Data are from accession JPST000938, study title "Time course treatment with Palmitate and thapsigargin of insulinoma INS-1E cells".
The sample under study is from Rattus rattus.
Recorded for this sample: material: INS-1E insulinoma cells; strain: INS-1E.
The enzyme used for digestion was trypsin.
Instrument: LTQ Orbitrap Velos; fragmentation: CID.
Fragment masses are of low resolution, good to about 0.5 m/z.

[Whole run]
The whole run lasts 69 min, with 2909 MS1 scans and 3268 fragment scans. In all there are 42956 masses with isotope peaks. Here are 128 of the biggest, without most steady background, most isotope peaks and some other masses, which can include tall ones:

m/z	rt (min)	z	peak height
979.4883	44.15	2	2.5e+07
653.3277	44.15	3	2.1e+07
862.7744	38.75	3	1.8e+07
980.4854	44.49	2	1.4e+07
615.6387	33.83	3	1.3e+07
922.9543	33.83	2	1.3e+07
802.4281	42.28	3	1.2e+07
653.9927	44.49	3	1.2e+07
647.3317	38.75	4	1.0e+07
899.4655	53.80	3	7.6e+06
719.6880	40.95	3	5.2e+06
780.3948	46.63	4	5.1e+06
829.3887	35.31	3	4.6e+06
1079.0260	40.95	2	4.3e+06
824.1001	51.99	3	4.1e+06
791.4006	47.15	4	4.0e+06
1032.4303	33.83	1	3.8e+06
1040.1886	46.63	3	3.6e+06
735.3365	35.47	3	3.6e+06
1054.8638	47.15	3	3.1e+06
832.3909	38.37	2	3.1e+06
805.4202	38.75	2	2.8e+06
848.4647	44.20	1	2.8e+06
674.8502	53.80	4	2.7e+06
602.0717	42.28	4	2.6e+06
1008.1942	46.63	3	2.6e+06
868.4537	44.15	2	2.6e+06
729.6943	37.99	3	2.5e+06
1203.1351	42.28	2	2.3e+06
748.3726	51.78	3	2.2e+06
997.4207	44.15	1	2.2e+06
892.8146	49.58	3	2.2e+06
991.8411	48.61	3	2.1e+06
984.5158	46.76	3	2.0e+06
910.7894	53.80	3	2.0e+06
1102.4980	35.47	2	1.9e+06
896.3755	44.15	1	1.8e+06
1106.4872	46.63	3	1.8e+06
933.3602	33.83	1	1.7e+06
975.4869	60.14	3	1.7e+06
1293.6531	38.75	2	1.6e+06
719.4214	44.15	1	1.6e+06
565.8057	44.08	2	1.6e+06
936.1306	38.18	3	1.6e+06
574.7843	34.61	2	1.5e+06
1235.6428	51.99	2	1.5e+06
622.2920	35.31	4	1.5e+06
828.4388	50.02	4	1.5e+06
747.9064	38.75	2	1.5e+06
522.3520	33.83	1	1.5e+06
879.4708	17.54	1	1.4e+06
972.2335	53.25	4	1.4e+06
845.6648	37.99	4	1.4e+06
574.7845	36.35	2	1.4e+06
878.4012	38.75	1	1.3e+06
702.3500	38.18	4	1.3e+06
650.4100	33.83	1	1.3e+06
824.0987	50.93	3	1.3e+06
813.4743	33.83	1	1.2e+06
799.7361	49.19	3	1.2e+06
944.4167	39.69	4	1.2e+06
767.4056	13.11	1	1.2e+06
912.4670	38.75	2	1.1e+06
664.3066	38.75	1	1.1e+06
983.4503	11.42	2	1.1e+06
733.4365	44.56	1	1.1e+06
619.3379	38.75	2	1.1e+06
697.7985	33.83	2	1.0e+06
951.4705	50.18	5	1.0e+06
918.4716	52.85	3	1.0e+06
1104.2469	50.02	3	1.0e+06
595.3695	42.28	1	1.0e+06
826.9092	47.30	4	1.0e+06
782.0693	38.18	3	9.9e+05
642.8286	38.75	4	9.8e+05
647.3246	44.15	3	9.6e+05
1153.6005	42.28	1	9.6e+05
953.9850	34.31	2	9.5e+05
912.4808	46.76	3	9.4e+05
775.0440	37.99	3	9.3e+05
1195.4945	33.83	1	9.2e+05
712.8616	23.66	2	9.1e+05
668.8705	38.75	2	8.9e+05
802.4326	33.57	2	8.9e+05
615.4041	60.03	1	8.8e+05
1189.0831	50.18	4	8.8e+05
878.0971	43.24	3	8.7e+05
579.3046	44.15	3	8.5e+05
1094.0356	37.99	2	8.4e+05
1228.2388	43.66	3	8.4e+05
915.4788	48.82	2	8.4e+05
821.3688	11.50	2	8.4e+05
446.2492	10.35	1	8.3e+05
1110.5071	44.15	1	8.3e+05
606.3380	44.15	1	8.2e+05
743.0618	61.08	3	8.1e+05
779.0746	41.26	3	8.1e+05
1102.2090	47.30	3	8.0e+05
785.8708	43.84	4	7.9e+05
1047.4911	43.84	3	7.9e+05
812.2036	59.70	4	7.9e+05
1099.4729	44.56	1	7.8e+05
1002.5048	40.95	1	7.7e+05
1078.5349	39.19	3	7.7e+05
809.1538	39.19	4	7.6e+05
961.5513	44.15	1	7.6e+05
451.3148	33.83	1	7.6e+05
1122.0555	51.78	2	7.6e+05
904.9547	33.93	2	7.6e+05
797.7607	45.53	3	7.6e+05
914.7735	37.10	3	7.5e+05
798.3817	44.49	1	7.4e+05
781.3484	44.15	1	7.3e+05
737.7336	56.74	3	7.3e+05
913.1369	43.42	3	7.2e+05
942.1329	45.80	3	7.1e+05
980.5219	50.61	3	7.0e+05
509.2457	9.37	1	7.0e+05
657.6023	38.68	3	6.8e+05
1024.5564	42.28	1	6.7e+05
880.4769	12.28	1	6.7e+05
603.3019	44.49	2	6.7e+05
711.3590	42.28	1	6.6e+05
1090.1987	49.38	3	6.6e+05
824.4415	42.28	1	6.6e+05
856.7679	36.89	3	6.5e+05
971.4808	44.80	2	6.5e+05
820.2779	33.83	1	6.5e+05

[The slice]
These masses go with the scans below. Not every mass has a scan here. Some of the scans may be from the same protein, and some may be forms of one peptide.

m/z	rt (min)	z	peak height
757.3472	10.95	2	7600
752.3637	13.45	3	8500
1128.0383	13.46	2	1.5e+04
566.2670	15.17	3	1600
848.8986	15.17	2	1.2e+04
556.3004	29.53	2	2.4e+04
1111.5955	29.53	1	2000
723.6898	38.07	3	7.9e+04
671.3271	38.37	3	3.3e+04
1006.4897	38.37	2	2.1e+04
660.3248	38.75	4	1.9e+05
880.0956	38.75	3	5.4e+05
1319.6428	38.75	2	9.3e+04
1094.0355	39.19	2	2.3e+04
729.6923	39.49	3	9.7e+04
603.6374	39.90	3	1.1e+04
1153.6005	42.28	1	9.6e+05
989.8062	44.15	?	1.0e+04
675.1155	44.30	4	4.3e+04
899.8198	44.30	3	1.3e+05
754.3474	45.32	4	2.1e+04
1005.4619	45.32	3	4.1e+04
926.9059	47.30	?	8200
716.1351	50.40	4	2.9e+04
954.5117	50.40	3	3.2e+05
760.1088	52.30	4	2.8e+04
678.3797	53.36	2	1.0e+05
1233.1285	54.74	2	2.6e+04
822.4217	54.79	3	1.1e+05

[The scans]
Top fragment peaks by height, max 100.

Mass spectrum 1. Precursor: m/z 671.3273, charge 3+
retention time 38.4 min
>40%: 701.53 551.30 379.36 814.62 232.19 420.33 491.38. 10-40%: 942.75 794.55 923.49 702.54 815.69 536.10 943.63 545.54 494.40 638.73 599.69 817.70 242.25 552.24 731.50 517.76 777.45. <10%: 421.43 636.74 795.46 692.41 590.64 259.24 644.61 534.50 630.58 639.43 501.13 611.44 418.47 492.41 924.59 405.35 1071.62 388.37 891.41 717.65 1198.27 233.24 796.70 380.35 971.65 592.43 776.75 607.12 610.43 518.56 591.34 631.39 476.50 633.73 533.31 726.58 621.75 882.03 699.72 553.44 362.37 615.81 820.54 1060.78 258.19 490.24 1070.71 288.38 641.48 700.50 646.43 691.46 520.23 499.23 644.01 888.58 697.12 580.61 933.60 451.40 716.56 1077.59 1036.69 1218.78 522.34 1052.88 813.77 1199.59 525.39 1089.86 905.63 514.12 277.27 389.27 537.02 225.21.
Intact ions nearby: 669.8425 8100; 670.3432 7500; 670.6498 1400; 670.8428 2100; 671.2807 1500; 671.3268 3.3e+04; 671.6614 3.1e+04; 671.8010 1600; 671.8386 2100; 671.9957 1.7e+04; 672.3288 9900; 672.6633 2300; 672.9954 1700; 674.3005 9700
Proposed peptide: [+304.2054]-DAPILQM[+15.9949]EQN[+0.9840]GDFGR (high)
Fragment ions: 232.19 [y2], 379.36 [y3], 380.35 [y3 isotope], 420.33 [b1], 421.43 [b1 isotope], 491.38 [b2], 492.41 [b2 isotope], 494.40 [y4], 533.31 [y5-H2O], 536.10 [y9++], 545.54 [b7++], 551.30 [y5], 552.24 [y5 isotope], 599.69 [y10++], 701.53 [b4], 702.54 [b4 isotope], 731.50 [b10++], 777.45 [y7-NH3], 794.55 [y7], 795.46 [y7 isotope], 814.62 [b5], 815.69 [b5 isotope], 817.70 [b12++], 923.49 [y8], 942.75 [b6], 943.63 [b6 isotope], 1218.78 [b8]

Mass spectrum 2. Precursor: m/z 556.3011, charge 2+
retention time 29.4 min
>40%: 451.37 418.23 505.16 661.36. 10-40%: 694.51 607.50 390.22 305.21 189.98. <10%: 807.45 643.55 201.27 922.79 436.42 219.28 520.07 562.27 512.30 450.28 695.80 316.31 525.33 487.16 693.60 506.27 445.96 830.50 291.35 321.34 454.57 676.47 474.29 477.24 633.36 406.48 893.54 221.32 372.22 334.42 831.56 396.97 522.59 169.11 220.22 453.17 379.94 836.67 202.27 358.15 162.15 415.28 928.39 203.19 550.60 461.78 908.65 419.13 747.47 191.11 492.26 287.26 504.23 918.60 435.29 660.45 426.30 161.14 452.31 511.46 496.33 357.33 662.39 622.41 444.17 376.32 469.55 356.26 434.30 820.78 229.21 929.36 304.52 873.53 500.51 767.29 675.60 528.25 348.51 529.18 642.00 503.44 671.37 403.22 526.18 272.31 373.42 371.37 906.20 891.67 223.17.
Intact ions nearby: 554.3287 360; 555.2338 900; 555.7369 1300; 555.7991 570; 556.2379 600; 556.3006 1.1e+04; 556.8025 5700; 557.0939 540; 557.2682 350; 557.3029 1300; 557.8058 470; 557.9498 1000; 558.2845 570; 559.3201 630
Proposed peptide: [+42.0106]-M[+15.9949]DLSGVK[+304.2054] (high)
Fragment ions: 162.15 [a1], 189.98 [b1], 305.21 [b2], 390.22 [a3], 418.23 [b3], 419.13 [b3 isotope], 451.37 [y1], 452.31 [y1 isotope], 477.24 [a4], 487.16 [b4-H2O], 505.16 [b4], 506.27 [b4 isotope], 562.27 [b5], 607.50 [y3], 633.36 [a6], 661.36 [b6], 662.39 [b6 isotope], 676.47 [y4-H2O], 694.51 [y4], 807.45 [y5], 922.79 [y6]

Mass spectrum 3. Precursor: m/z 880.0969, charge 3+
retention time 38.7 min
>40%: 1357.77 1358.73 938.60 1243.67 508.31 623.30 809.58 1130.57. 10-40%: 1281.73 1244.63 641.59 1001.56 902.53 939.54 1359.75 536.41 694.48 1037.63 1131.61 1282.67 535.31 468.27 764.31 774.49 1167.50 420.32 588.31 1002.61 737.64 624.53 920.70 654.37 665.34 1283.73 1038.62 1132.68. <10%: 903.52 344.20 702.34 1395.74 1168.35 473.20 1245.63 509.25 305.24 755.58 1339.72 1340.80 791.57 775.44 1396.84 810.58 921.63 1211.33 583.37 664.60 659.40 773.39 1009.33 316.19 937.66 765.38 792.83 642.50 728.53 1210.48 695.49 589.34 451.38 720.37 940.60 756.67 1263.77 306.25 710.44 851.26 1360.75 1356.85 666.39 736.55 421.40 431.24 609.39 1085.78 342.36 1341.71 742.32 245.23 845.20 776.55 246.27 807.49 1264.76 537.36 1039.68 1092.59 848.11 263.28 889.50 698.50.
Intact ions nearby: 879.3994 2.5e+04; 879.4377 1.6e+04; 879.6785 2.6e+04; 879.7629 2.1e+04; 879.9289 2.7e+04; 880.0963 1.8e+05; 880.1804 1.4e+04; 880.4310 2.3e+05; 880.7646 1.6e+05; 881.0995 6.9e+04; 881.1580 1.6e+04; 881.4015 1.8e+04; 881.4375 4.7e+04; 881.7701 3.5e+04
Proposed peptide: [+304.2054]-YDATM[+15.9949]VEINPM[+15.9949]VEDADGK[+304.2054] (high)
Fragment ions: 451.38 [y1], 468.27 [b1], 508.31 [y2], 509.25 [y2 isotope], 583.37 [b2], 623.30 [y3], 641.59 [y9++], 654.37 [b3], 694.48 [y4], 695.49 [y4 isotope], 698.50 [y10++], 791.57 [y5-H2O], 809.58 [y5], 810.58 [y5 isotope], 902.53 [b5], 903.52 [b5 isotope], 938.60 [y6], 939.54 [y6 isotope], 1001.56 [b6], 1002.61 [b6 isotope], 1037.63 [y7], 1038.62 [y7 isotope], 1130.57 [b7], 1131.61 [b7 isotope], 1243.67 [b8], 1244.63 [b8 isotope], 1281.73 [y9], 1282.67 [y9 isotope], 1339.72 [b9-H2O], 1340.80 [b9-H2O isotope], 1357.77 [b9], 1358.73 [b9 isotope], 1395.74 [y10], 1396.84 [y10 isotope]

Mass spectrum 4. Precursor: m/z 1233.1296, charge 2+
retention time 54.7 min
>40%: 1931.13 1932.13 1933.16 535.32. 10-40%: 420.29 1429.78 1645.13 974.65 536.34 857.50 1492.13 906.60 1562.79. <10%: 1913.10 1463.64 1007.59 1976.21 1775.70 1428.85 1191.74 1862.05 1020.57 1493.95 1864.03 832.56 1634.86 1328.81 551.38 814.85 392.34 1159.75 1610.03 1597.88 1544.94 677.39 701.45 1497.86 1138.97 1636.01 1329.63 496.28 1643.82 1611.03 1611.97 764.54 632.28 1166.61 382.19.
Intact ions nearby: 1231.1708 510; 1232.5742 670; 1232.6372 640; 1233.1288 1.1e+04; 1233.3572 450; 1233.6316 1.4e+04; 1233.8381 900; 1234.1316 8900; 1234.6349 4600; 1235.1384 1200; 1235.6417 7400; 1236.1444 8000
Proposed peptide: [+304.2054]-DDPSLAAYYQSLFSLSDLR (high)
Fragment ions: 392.34 [a1], 420.29 [b1], 535.32 [b2], 536.34 [b2 isotope], 632.28 [b3], 701.45 [b4-H2O], 832.56 [b5], 974.65 [b7], 1020.57 [y9-NH3], 1328.81 [y11], 1329.63 [y11 isotope], 1428.85 [b10], 1492.13 [y12], 1497.86 [b11-H2O], 1544.94 [y13-H2O], 1562.79 [y13], 1913.10 [y17-H2O], 1931.13 [y17], 1932.13 [y17 isotope], 1976.21 [b15]

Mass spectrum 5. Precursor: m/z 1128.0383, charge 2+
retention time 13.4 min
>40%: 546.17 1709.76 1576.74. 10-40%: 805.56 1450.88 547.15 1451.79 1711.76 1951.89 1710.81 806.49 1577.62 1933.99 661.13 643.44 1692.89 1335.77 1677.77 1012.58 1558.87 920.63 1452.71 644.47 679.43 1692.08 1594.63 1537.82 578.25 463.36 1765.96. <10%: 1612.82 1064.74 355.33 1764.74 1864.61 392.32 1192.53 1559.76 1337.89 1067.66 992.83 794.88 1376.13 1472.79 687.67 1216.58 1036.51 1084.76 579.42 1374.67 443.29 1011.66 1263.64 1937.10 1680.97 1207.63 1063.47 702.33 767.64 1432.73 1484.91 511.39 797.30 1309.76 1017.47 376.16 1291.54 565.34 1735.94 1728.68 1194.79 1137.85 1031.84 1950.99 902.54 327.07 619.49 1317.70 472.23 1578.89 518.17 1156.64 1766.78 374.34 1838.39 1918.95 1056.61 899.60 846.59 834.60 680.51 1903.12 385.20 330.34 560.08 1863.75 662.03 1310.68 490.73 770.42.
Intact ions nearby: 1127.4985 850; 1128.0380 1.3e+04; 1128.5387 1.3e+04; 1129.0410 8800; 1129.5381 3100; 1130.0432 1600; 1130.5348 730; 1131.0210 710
Proposed peptide: [+304.2054]-SVSTPSEAGSQDSGDGAVGSR (high)
Fragment ions: 392.32 [b1], 463.36 [a2], 472.23 [y5-NH3], 546.17 [y6], 547.15 [y6 isotope], 578.25 [b3], 643.44 [y7-H2O], 679.43 [b4], 680.51 [b4 isotope], 805.56 [y9], 806.49 [y9 isotope], 902.54 [y10-H2O], 920.63 [y10], 992.83 [b7], 1063.47 [b8], 1192.53 [y13], 1207.63 [b10], 1263.64 [y14], 1317.70 [b11-H2O], 1335.77 [b11], 1374.67 [y15-H2O], 1432.73 [b12-H2O], 1450.88 [b12], 1451.79 [b12 isotope], 1537.82 [b13], 1576.74 [y17], 1577.62 [y17 isotope], 1594.63 [b14], 1677.77 [y18], 1692.89 [b15-NH3], 1709.76 [b15], 1710.81 [b15 isotope], 1764.74 [y19], 1863.75 [y20], 1918.95 [b18-H2O], 1937.10 [b18]

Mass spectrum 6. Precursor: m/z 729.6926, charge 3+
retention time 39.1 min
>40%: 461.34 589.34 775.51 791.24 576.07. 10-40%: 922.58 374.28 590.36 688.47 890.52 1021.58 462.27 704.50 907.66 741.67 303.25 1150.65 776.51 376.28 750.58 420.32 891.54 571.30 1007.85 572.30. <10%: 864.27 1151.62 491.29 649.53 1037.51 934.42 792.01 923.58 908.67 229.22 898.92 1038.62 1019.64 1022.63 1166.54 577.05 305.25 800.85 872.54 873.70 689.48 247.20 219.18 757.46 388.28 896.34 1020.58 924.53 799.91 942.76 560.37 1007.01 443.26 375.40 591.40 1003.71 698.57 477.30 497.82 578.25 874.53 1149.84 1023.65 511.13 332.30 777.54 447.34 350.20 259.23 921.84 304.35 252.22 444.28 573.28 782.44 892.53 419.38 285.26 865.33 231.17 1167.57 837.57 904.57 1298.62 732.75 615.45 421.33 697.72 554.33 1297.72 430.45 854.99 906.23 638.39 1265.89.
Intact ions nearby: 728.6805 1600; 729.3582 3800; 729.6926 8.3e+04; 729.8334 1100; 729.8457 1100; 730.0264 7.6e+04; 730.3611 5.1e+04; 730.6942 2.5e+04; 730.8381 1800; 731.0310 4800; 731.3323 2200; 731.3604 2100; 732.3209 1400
Proposed peptide: [+304.2054]-N[+0.9840]GVQAM[+15.9949]VEFDSVQSAQR (high)
Fragment ions: 285.26 [y2-H2O], 303.25 [y2], 374.28 [y3], 375.40 [y3 isotope], 420.32 [b1], 421.33 [b1 isotope], 461.34 [y4], 462.27 [y4 isotope], 477.30 [b2], 571.30 [y5-H2O], 576.07 [b8++], 589.34 [y5], 590.36 [y5 isotope], 649.53 [b9++], 688.47 [y6], 689.48 [y6 isotope], 704.50 [b4], 741.67 [b11-H2O++], 750.58 [b11++], 775.51 [y7 or b5], 791.24 [b12-H2O++], 864.27 [b13++], 872.54 [y8-H2O], 890.52 [y8], 891.54 [y8 isotope], 904.57 [b6-H2O], 907.66 [b14++], 922.58 [b6], 923.58 [b6 isotope], 1021.58 [b7], 1022.63 [b7 isotope], 1037.51 [y9], 1038.62 [y9 isotope], 1150.65 [b8], 1151.62 [b8 isotope], 1166.54 [y10], 1167.57 [y10 isotope], 1297.72 [b9]

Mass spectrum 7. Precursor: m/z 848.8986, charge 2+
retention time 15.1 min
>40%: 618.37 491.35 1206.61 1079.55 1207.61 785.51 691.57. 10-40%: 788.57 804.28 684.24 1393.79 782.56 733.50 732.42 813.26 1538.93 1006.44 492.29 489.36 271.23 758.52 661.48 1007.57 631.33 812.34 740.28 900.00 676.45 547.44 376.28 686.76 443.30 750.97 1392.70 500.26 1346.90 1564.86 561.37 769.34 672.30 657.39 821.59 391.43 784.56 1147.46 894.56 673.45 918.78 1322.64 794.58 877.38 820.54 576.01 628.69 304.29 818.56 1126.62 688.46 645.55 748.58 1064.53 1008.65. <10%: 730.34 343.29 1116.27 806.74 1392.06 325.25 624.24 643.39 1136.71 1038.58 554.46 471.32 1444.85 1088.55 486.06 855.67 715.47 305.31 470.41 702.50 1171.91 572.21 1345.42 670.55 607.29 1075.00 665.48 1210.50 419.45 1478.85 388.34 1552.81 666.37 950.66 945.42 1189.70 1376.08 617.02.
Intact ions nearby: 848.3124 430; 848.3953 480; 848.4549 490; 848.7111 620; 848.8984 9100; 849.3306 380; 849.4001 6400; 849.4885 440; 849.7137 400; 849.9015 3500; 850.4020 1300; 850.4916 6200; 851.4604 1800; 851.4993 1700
Proposed peptide: [+304.2054]-ADAEGESDLENSR (high)
Fragment ions: 376.28 [y3 or b1], 491.35 [b2], 492.29 [b2 isotope], 618.37 [y5], 661.48 [y12++], 691.57 [b4], 730.34 [b5-H2O], 733.50 [y6], 748.58 [b5], 820.54 [y7], 1006.44 [y9], 1079.55 [b8], 1189.70 [y11-NH3], 1206.61 [y11], 1207.61 [y11 isotope]

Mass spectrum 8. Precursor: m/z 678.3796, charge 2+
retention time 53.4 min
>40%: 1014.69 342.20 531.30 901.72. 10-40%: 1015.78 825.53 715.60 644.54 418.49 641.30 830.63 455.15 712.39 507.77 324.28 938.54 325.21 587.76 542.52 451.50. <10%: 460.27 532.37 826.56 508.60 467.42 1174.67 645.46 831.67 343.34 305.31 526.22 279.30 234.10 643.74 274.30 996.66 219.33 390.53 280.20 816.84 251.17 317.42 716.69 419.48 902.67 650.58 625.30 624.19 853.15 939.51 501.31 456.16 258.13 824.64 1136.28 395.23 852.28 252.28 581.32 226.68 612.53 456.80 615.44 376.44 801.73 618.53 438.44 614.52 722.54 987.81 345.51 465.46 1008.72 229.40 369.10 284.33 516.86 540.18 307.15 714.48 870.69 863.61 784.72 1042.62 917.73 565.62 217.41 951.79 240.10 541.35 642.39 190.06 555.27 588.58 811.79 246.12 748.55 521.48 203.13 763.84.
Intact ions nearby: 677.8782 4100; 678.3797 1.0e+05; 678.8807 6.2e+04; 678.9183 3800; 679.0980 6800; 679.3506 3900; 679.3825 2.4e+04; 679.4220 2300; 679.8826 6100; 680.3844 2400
Proposed peptide: [+304.2054]-LILADALC[+57.0215]Y (high)
Fragment ions: 324.28 [y2-H2O], 342.20 [y2], 418.49 [b1], 419.48 [b1 isotope], 455.15 [y3], 456.16 [y3 isotope], 526.22 [y4], 531.30 [b2], 532.37 [b2 isotope], 641.30 [y5], 642.39 [y5 isotope], 644.54 [b3], 645.46 [b3 isotope], 712.39 [y6], 715.60 [b4], 716.69 [b4 isotope], 825.53 [y7], 826.56 [y7 isotope], 830.63 [b5], 831.67 [b5 isotope], 901.72 [b6], 902.67 [b6 isotope], 938.54 [y8], 939.51 [y8 isotope], 996.66 [b7-H2O], 1014.69 [b7], 1015.78 [b7 isotope], 1174.67 [b8]

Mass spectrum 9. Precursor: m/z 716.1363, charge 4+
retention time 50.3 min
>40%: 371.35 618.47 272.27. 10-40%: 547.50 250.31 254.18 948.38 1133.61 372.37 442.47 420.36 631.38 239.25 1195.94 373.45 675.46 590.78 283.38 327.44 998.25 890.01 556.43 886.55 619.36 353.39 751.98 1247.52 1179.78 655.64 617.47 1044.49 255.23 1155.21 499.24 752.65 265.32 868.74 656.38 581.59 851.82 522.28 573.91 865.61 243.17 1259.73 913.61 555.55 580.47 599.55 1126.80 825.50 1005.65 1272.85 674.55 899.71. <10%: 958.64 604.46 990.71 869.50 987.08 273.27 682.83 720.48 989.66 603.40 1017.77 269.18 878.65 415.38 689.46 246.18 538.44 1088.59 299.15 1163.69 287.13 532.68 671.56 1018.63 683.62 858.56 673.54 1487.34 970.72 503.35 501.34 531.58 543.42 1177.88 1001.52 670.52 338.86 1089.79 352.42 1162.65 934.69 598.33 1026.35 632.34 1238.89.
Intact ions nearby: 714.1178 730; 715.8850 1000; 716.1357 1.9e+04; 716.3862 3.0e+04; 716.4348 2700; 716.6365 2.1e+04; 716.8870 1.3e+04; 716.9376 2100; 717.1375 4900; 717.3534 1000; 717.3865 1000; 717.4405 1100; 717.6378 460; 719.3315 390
Proposed peptide: [+304.2054]-EIAVGDSEGQIVIYDVGEQIAVPR (high)
Fragment ions: 272.27 [y2], 371.35 [y3], 372.37 [y3 isotope], 442.47 [y4], 538.44 [y5-NH3], 547.50 [b2], 555.55 [y5], 618.47 [b3], 619.36 [b3 isotope], 751.98 [b12++], 890.01 [b14++], 934.69 [y17-H2O++], 958.64 [b7-H2O], 987.08 [y18++], 1162.65 [b9]

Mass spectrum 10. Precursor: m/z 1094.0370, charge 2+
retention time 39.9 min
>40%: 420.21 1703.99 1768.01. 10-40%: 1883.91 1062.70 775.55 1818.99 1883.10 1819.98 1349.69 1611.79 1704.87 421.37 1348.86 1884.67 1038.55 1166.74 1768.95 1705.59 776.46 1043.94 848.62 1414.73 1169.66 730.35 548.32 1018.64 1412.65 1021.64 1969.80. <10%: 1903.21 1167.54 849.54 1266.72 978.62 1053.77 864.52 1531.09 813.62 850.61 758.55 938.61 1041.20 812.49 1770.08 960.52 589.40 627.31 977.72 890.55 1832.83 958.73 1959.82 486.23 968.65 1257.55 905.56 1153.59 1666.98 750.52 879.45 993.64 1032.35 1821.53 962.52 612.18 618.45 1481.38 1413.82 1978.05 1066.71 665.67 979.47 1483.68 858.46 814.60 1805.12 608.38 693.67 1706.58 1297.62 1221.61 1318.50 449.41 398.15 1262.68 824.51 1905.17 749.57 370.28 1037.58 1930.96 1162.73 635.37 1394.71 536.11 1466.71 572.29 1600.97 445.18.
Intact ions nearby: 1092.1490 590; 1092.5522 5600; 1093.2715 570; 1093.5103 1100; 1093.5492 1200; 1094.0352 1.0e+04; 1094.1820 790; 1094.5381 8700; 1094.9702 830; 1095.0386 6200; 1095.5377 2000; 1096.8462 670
The same neutral mass as scan 6, in a different charge state. Recurring here: scan 6's b1, b7, b9, y5, y8, y9 and y10.
Proposed peptide: [+304.2054]-N[+0.9840]GVQAM[+15.9949]VEFDSVQSAQR (high)
Fragment ions: 420.21 [b1], 421.37 [b1 isotope], 449.41 [a2], 548.32 [a3], 572.29 [y5-NH3], 589.40 [y5], 775.55 [y7 or b5], 890.55 [y8], 905.56 [b6-NH3], 993.64 [a7], 1021.64 [b7], 1037.58 [y9], 1166.74 [y10], 1167.54 [y10 isotope], 1297.62 [b9], 1412.65 [y12 or b10], 1466.71 [y13-NH3], 1483.68 [y13], 1611.79 [y14], 1768.01 [y16], 1768.95 [y16 isotope]

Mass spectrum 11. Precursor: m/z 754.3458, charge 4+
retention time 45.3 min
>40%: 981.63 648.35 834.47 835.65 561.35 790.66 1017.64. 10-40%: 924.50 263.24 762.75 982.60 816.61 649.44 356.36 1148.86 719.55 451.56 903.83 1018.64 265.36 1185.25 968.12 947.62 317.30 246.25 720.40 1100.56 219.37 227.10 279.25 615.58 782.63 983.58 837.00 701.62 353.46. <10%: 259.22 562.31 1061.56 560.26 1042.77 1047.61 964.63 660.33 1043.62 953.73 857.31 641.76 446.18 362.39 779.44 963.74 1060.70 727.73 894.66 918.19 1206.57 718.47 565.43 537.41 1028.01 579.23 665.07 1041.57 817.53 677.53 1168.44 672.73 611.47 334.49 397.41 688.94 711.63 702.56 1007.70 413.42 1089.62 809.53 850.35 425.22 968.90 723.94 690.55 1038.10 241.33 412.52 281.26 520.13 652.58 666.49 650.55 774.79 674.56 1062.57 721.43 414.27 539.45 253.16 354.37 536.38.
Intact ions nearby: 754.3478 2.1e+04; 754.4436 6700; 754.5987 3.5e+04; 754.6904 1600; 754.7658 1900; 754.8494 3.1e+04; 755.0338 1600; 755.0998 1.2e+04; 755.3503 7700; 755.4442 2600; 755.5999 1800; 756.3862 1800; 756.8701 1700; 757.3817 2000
Proposed peptide: [+304.2054]-GRDNFPGPDDFGPEEVFDASDEAAR (high)
Fragment ions: 246.25 [y2], 281.26 [y5++], 317.30 [y3], 362.39 [b1], 561.35 [y5], 562.31 [y5 isotope], 648.35 [y6], 649.44 [y6 isotope], 718.47 [y13++], 719.55 [y7 or a4], 790.66 [b12++], 834.47 [y8], 903.83 [b14++], 968.12 [b15++], 981.63 [y9], 982.60 [y9 isotope], 1017.64 [b16++], 1148.86 [b18++]

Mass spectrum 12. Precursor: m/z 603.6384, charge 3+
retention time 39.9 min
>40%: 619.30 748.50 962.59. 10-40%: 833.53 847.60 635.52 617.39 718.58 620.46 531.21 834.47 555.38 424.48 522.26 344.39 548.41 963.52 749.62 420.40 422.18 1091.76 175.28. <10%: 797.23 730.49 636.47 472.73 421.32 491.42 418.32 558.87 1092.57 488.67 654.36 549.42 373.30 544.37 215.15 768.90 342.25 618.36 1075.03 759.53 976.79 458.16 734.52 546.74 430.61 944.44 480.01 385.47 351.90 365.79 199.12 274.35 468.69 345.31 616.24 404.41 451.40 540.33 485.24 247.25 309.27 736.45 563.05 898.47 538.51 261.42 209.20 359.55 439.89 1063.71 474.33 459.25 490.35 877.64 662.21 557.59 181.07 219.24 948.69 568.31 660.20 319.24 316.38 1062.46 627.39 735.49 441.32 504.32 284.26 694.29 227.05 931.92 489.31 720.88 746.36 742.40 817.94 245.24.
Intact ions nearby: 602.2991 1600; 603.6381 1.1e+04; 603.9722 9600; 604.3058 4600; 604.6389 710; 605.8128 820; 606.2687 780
Proposed peptide: [+304.2054]-DQSLVEDVD[-18.0106]TM[+15.9949]VR (fairly high)
Fragment ions: 175.28 [y1], 274.35 [y2], 420.40 [b1], 421.32 [y3], 424.48 [b5++], 531.21 [y9++], 548.41 [b2], 617.39 [b3-H2O], 618.36 [b3-H2O isotope], 619.30 [y5], 620.46 [y5 isotope], 635.52 [b3], 636.47 [b3 isotope], 718.58 [y6], 730.49 [b4-H2O], 748.50 [b4], 749.62 [b4 isotope], 833.53 [y7], 834.47 [y7 isotope], 847.60 [b5], 962.59 [y8], 963.52 [y8 isotope], 1091.76 [b7], 1092.57 [b7 isotope]

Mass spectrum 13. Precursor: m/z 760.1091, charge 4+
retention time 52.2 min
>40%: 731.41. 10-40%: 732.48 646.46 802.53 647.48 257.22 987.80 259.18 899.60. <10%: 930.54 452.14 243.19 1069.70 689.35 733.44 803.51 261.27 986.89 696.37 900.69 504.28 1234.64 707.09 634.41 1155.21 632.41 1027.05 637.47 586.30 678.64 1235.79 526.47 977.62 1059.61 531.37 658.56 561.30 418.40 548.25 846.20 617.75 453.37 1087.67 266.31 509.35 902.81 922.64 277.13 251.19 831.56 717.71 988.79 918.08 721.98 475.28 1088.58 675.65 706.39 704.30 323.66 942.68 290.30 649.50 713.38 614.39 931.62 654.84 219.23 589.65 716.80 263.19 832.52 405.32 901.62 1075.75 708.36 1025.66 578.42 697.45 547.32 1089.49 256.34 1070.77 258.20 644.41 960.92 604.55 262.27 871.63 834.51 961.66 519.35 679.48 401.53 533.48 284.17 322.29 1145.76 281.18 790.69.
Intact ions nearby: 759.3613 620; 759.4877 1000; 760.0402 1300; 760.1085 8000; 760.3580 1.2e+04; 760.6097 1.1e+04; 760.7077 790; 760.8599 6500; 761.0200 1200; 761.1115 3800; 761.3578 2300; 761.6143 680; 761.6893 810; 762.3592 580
Proposed peptide: [+304.2054]-FGQDFSTFLEAGVEM[+15.9949]AGQAPSQEDR (high)
Fragment ions: 290.30 [y2], 509.35 [b2], 547.32 [y4], 634.41 [y5], 637.47 [b3], 731.41 [y6], 732.48 [y6 isotope], 802.53 [y7], 803.51 [y7 isotope], 899.60 [b5], 900.69 [b5 isotope], 930.54 [y8], 931.62 [y8 isotope], 1087.67 [b7], 1088.58 [b7 isotope], 1234.64 [b8], 1235.79 [b8 isotope]

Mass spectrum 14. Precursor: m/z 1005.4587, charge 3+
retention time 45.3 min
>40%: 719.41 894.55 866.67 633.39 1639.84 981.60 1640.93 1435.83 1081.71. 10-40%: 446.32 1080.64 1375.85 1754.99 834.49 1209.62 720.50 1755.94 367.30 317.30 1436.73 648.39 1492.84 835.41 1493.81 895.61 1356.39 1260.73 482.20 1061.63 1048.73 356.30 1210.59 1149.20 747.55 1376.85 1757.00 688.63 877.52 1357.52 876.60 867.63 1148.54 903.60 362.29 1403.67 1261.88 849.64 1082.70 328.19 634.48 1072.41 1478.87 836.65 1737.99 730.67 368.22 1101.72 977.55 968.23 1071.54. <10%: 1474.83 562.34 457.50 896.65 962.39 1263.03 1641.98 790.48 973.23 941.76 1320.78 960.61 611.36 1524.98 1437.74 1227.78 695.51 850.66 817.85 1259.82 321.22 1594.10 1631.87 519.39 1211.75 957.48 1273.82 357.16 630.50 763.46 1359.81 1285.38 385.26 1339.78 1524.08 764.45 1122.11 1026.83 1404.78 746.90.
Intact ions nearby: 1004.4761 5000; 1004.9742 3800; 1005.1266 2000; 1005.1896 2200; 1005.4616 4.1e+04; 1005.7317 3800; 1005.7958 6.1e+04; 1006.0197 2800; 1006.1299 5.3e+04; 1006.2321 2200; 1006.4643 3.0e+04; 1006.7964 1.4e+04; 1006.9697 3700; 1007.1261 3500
The same neutral mass as scan 11, in a different charge state and at about the same time. Shared peaks include that scan's b12++, b14++, b15++, b18++, y3, y6, y8 and y9.
Proposed peptide: [+304.2054]-GRDNFPGPDDFGPEEVFDASDEAAR (high)
Fragment ions: 317.30 [y3], 362.29 [b1], 446.32 [y4], 630.50 [y6-H2O], 633.39 [b3], 634.48 [b3 isotope], 648.39 [y6], 688.63 [b10++], 719.41 [y7], 720.50 [y7 isotope], 746.90 [y14++], 747.55 [b4], 790.48 [b12++], 834.49 [y8], 876.60 [b5-H2O], 877.52 [b5-NH3], 894.55 [b5], 895.61 [b5 isotope], 903.60 [b14++], 968.23 [b15++], 981.60 [y9], 1048.73 [b7], 1080.64 [y10], 1148.54 [b18++], 1209.62 [y11], 1210.59 [y11 isotope], 1227.78 [b20++], 1260.73 [b9], 1261.88 [b9 isotope], 1285.38 [b21++], 1375.85 [b10], 1376.85 [b10 isotope], 1435.83 [y13], 1436.73 [y13 isotope], 1492.84 [y14], 1493.81 [y14 isotope], 1639.84 [y15], 1640.93 [y15 isotope], 1754.99 [y16], 1755.94 [y16 isotope]

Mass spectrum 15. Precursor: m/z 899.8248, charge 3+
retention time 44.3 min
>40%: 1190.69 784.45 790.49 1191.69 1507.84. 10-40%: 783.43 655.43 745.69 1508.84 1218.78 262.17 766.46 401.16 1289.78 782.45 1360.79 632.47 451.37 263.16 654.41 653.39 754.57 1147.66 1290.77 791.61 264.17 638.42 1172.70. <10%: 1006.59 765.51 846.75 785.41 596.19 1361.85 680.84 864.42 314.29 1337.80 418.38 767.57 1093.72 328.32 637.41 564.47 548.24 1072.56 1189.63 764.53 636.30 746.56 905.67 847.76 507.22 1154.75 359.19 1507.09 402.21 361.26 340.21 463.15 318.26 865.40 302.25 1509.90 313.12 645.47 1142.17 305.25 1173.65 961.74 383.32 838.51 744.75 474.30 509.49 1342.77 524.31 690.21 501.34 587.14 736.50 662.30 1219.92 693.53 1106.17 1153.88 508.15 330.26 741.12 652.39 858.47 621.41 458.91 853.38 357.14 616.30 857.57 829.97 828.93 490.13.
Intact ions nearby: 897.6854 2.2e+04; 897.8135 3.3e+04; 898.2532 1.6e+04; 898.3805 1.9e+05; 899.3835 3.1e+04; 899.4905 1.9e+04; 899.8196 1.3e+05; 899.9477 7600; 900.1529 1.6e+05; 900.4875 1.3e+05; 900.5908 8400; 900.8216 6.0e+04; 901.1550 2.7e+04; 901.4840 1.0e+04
Proposed peptide: [+304.2054]-LTILTN[+0.9840]GEAAAM[+15.9949]PSTDPELK[+304.2054] (fairly high)
Fragment ions: 418.38 [b1], 451.37 [y1], 501.34 [b2-H2O], 564.47 [y2], 596.19 [y8++], 632.47 [b3], 645.47 [b10++], 680.84 [b11++], 693.53 [y3], 745.69 [b4 or b12-H2O++], 754.57 [b12++], 790.49 [y4], 791.61 [y4 isotope], 846.75 [b14++], 905.67 [y5], 961.74 [b6], 1006.59 [y6], 1093.72 [y7], 1147.66 [b8], 1172.70 [y8-H2O], 1190.69 [y8], 1191.69 [y8 isotope], 1218.78 [b9], 1219.92 [b9 isotope], 1289.78 [b10], 1290.77 [b10 isotope], 1337.80 [y9], 1342.77 [b11-H2O], 1360.79 [b11], 1361.85 [b11 isotope], 1507.84 [b12], 1508.84 [b12 isotope]

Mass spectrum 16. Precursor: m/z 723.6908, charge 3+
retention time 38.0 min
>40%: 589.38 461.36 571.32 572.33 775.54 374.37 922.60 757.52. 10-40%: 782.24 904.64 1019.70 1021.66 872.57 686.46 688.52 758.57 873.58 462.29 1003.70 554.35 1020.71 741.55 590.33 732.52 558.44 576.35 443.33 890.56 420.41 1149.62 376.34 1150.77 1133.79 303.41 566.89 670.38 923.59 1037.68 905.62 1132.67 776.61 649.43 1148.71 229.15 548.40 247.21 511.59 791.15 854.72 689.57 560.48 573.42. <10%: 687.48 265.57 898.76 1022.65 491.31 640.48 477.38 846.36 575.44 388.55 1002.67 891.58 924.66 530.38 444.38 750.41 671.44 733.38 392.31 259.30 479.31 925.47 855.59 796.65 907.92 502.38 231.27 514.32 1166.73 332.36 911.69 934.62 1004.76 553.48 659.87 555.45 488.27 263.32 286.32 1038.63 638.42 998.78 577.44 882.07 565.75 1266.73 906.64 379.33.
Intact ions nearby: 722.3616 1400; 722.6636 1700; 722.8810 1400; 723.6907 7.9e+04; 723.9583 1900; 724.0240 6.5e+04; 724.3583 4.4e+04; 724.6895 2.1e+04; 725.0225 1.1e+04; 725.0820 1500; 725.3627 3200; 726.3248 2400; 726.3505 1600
Relative to scan 6, the neutral mass is about 18.01 Da lighter. Shared peaks include that scan's y2, y3, y4, y5, y6, y8, y9 and y10. Shifted by that mass, divided by the ion's charge: scan 6's b4 to 686.46, b6 to 904.64, b7 to 1003.70, b8 to 1132.67, b8++ to 566.89.
Proposed peptide: [+304.2054]-N[-17.0265]GVQAM[+15.9949]VEFDSVQSAQR (medium)
Fragment ions: 231.27 [y4++], 303.41 [y2], 374.37 [y3], 388.55 [y7++], 443.33 [y4-H2O], 461.36 [y4], 462.29 [y4 isotope], 530.38 [a3], 558.44 [b3], 566.89 [b8++], 589.38 [y5], 590.33 [y5 isotope], 640.48 [b9++], 686.46 [b4], 687.48 [b4 isotope], 688.52 [y6], 689.57 [y6 isotope], 732.52 [b11-H2O++], 741.55 [b11++], 757.52 [b5], 775.54 [y7], 776.61 [y7 isotope], 782.24 [b12-H2O++], 791.15 [b12++], 890.56 [y8], 891.58 [y8 isotope], 898.76 [b14++], 904.64 [b6], 905.62 [b6 isotope], 1003.70 [b7], 1004.76 [b7 isotope], 1037.68 [y9], 1038.63 [y9 isotope], 1132.67 [b8], 1149.62 [y10-NH3], 1166.73 [y10]

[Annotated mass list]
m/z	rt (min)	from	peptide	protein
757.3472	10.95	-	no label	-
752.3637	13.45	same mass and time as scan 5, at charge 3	[+304.2054]-SVSTPSEAGSQDSGDGAVGSR	Dync1i2
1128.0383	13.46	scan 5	[+304.2054]-SVSTPSEAGSQDSGDGAVGSR	Dync1i2
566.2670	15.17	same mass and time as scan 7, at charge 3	[+304.2054]-ADAEGESDLENSR	Tln1
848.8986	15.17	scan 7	[+304.2054]-ADAEGESDLENSR	Tln1
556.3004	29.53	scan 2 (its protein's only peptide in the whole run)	[+42.0106]-M[+15.9949]DLSGVK[+304.2054]	Rnps1 (rests on one peptide)
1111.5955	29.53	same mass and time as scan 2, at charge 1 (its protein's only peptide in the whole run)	[+42.0106]-M[+15.9949]DLSGVK[+304.2054]	Rnps1 (rests on one peptide)
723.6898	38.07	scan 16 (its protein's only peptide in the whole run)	[+304.2054]-N[-17.0265]GVQAM[+15.9949]VEFDSVQSAQR (uncertain)	Hnrnpl, if the peptide is right (rests on one peptide)
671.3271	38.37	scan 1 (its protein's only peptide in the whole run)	[+304.2054]-DAPILQM[+15.9949]EQN[+0.9840]GDFGR	Larp4 (rests on one peptide)
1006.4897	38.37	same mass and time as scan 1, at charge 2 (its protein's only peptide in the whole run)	[+304.2054]-DAPILQM[+15.9949]EQN[+0.9840]GDFGR	Larp4 (rests on one peptide)
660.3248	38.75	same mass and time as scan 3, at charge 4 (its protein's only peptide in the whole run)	[+304.2054]-YDATM[+15.9949]VEINPM[+15.9949]VEDADGK[+304.2054]	Sucla2 (rests on one peptide)
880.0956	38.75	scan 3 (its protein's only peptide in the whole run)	[+304.2054]-YDATM[+15.9949]VEINPM[+15.9949]VEDADGK[+304.2054]	Sucla2 (rests on one peptide)
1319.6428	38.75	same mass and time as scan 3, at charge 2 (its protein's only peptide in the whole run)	[+304.2054]-YDATM[+15.9949]VEINPM[+15.9949]VEDADGK[+304.2054]	Sucla2 (rests on one peptide)
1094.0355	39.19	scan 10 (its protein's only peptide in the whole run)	[+304.2054]-N[+0.9840]GVQAM[+15.9949]VEFDSVQSAQR	Hnrnpl (rests on one peptide)
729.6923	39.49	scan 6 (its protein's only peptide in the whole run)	[+304.2054]-N[+0.9840]GVQAM[+15.9949]VEFDSVQSAQR	Hnrnpl (rests on one peptide)
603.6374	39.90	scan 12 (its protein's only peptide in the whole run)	[+304.2054]-DQSLVEDVD[-18.0106]TM[+15.9949]VR	Plbd2 (rests on one peptide)
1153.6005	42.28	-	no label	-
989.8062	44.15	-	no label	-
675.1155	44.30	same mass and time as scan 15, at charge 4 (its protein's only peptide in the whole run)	[+304.2054]-LTILTN[+0.9840]GEAAAM[+15.9949]PSTDPELK[+304.2054]	Ddx18 (rests on one peptide)
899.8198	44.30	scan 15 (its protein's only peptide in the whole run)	[+304.2054]-LTILTN[+0.9840]GEAAAM[+15.9949]PSTDPELK[+304.2054]	Ddx18 (rests on one peptide)
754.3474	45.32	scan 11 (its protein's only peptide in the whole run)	[+304.2054]-GRDNFPGPDDFGPEEVFDASDEAAR	Wdr33 (rests on one peptide)
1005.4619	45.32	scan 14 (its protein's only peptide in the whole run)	[+304.2054]-GRDNFPGPDDFGPEEVFDASDEAAR	Wdr33 (rests on one peptide)
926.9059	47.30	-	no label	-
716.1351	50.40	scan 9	[+304.2054]-EIAVGDSEGQIVIYDVGEQIAVPR	Dync1i2
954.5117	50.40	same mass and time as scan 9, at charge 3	[+304.2054]-EIAVGDSEGQIVIYDVGEQIAVPR	Dync1i2
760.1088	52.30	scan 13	[+304.2054]-FGQDFSTFLEAGVEM[+15.9949]AGQAPSQEDR	Tln1
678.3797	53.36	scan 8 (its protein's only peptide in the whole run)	[+304.2054]-LILADALC[+57.0215]Y	Lap3 (rests on one peptide)
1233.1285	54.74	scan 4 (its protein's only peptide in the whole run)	[+304.2054]-DDPSLAAYYQSLFSLSDLR	Riox2 (rests on one peptide)
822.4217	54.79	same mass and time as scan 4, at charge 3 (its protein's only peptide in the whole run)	[+304.2054]-DDPSLAAYYQSLFSLSDLR	Riox2 (rests on one peptide)

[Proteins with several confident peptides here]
- Scans 5 and 9: 2 peptides of Cytoplasmic dynein 1 intermediate chain 2 (Dync1i2, Q62871, Rattus norvegicus). These scans cover residues 92-112 and 584-607 of its 638 residues.
- Scans 7 and 13: 2 peptides of Talin 1 (Tln1, A0A8I6ABG6, Rattus norvegicus). These scans cover residues 859-871 and 1291-1315 of its 2558 residues.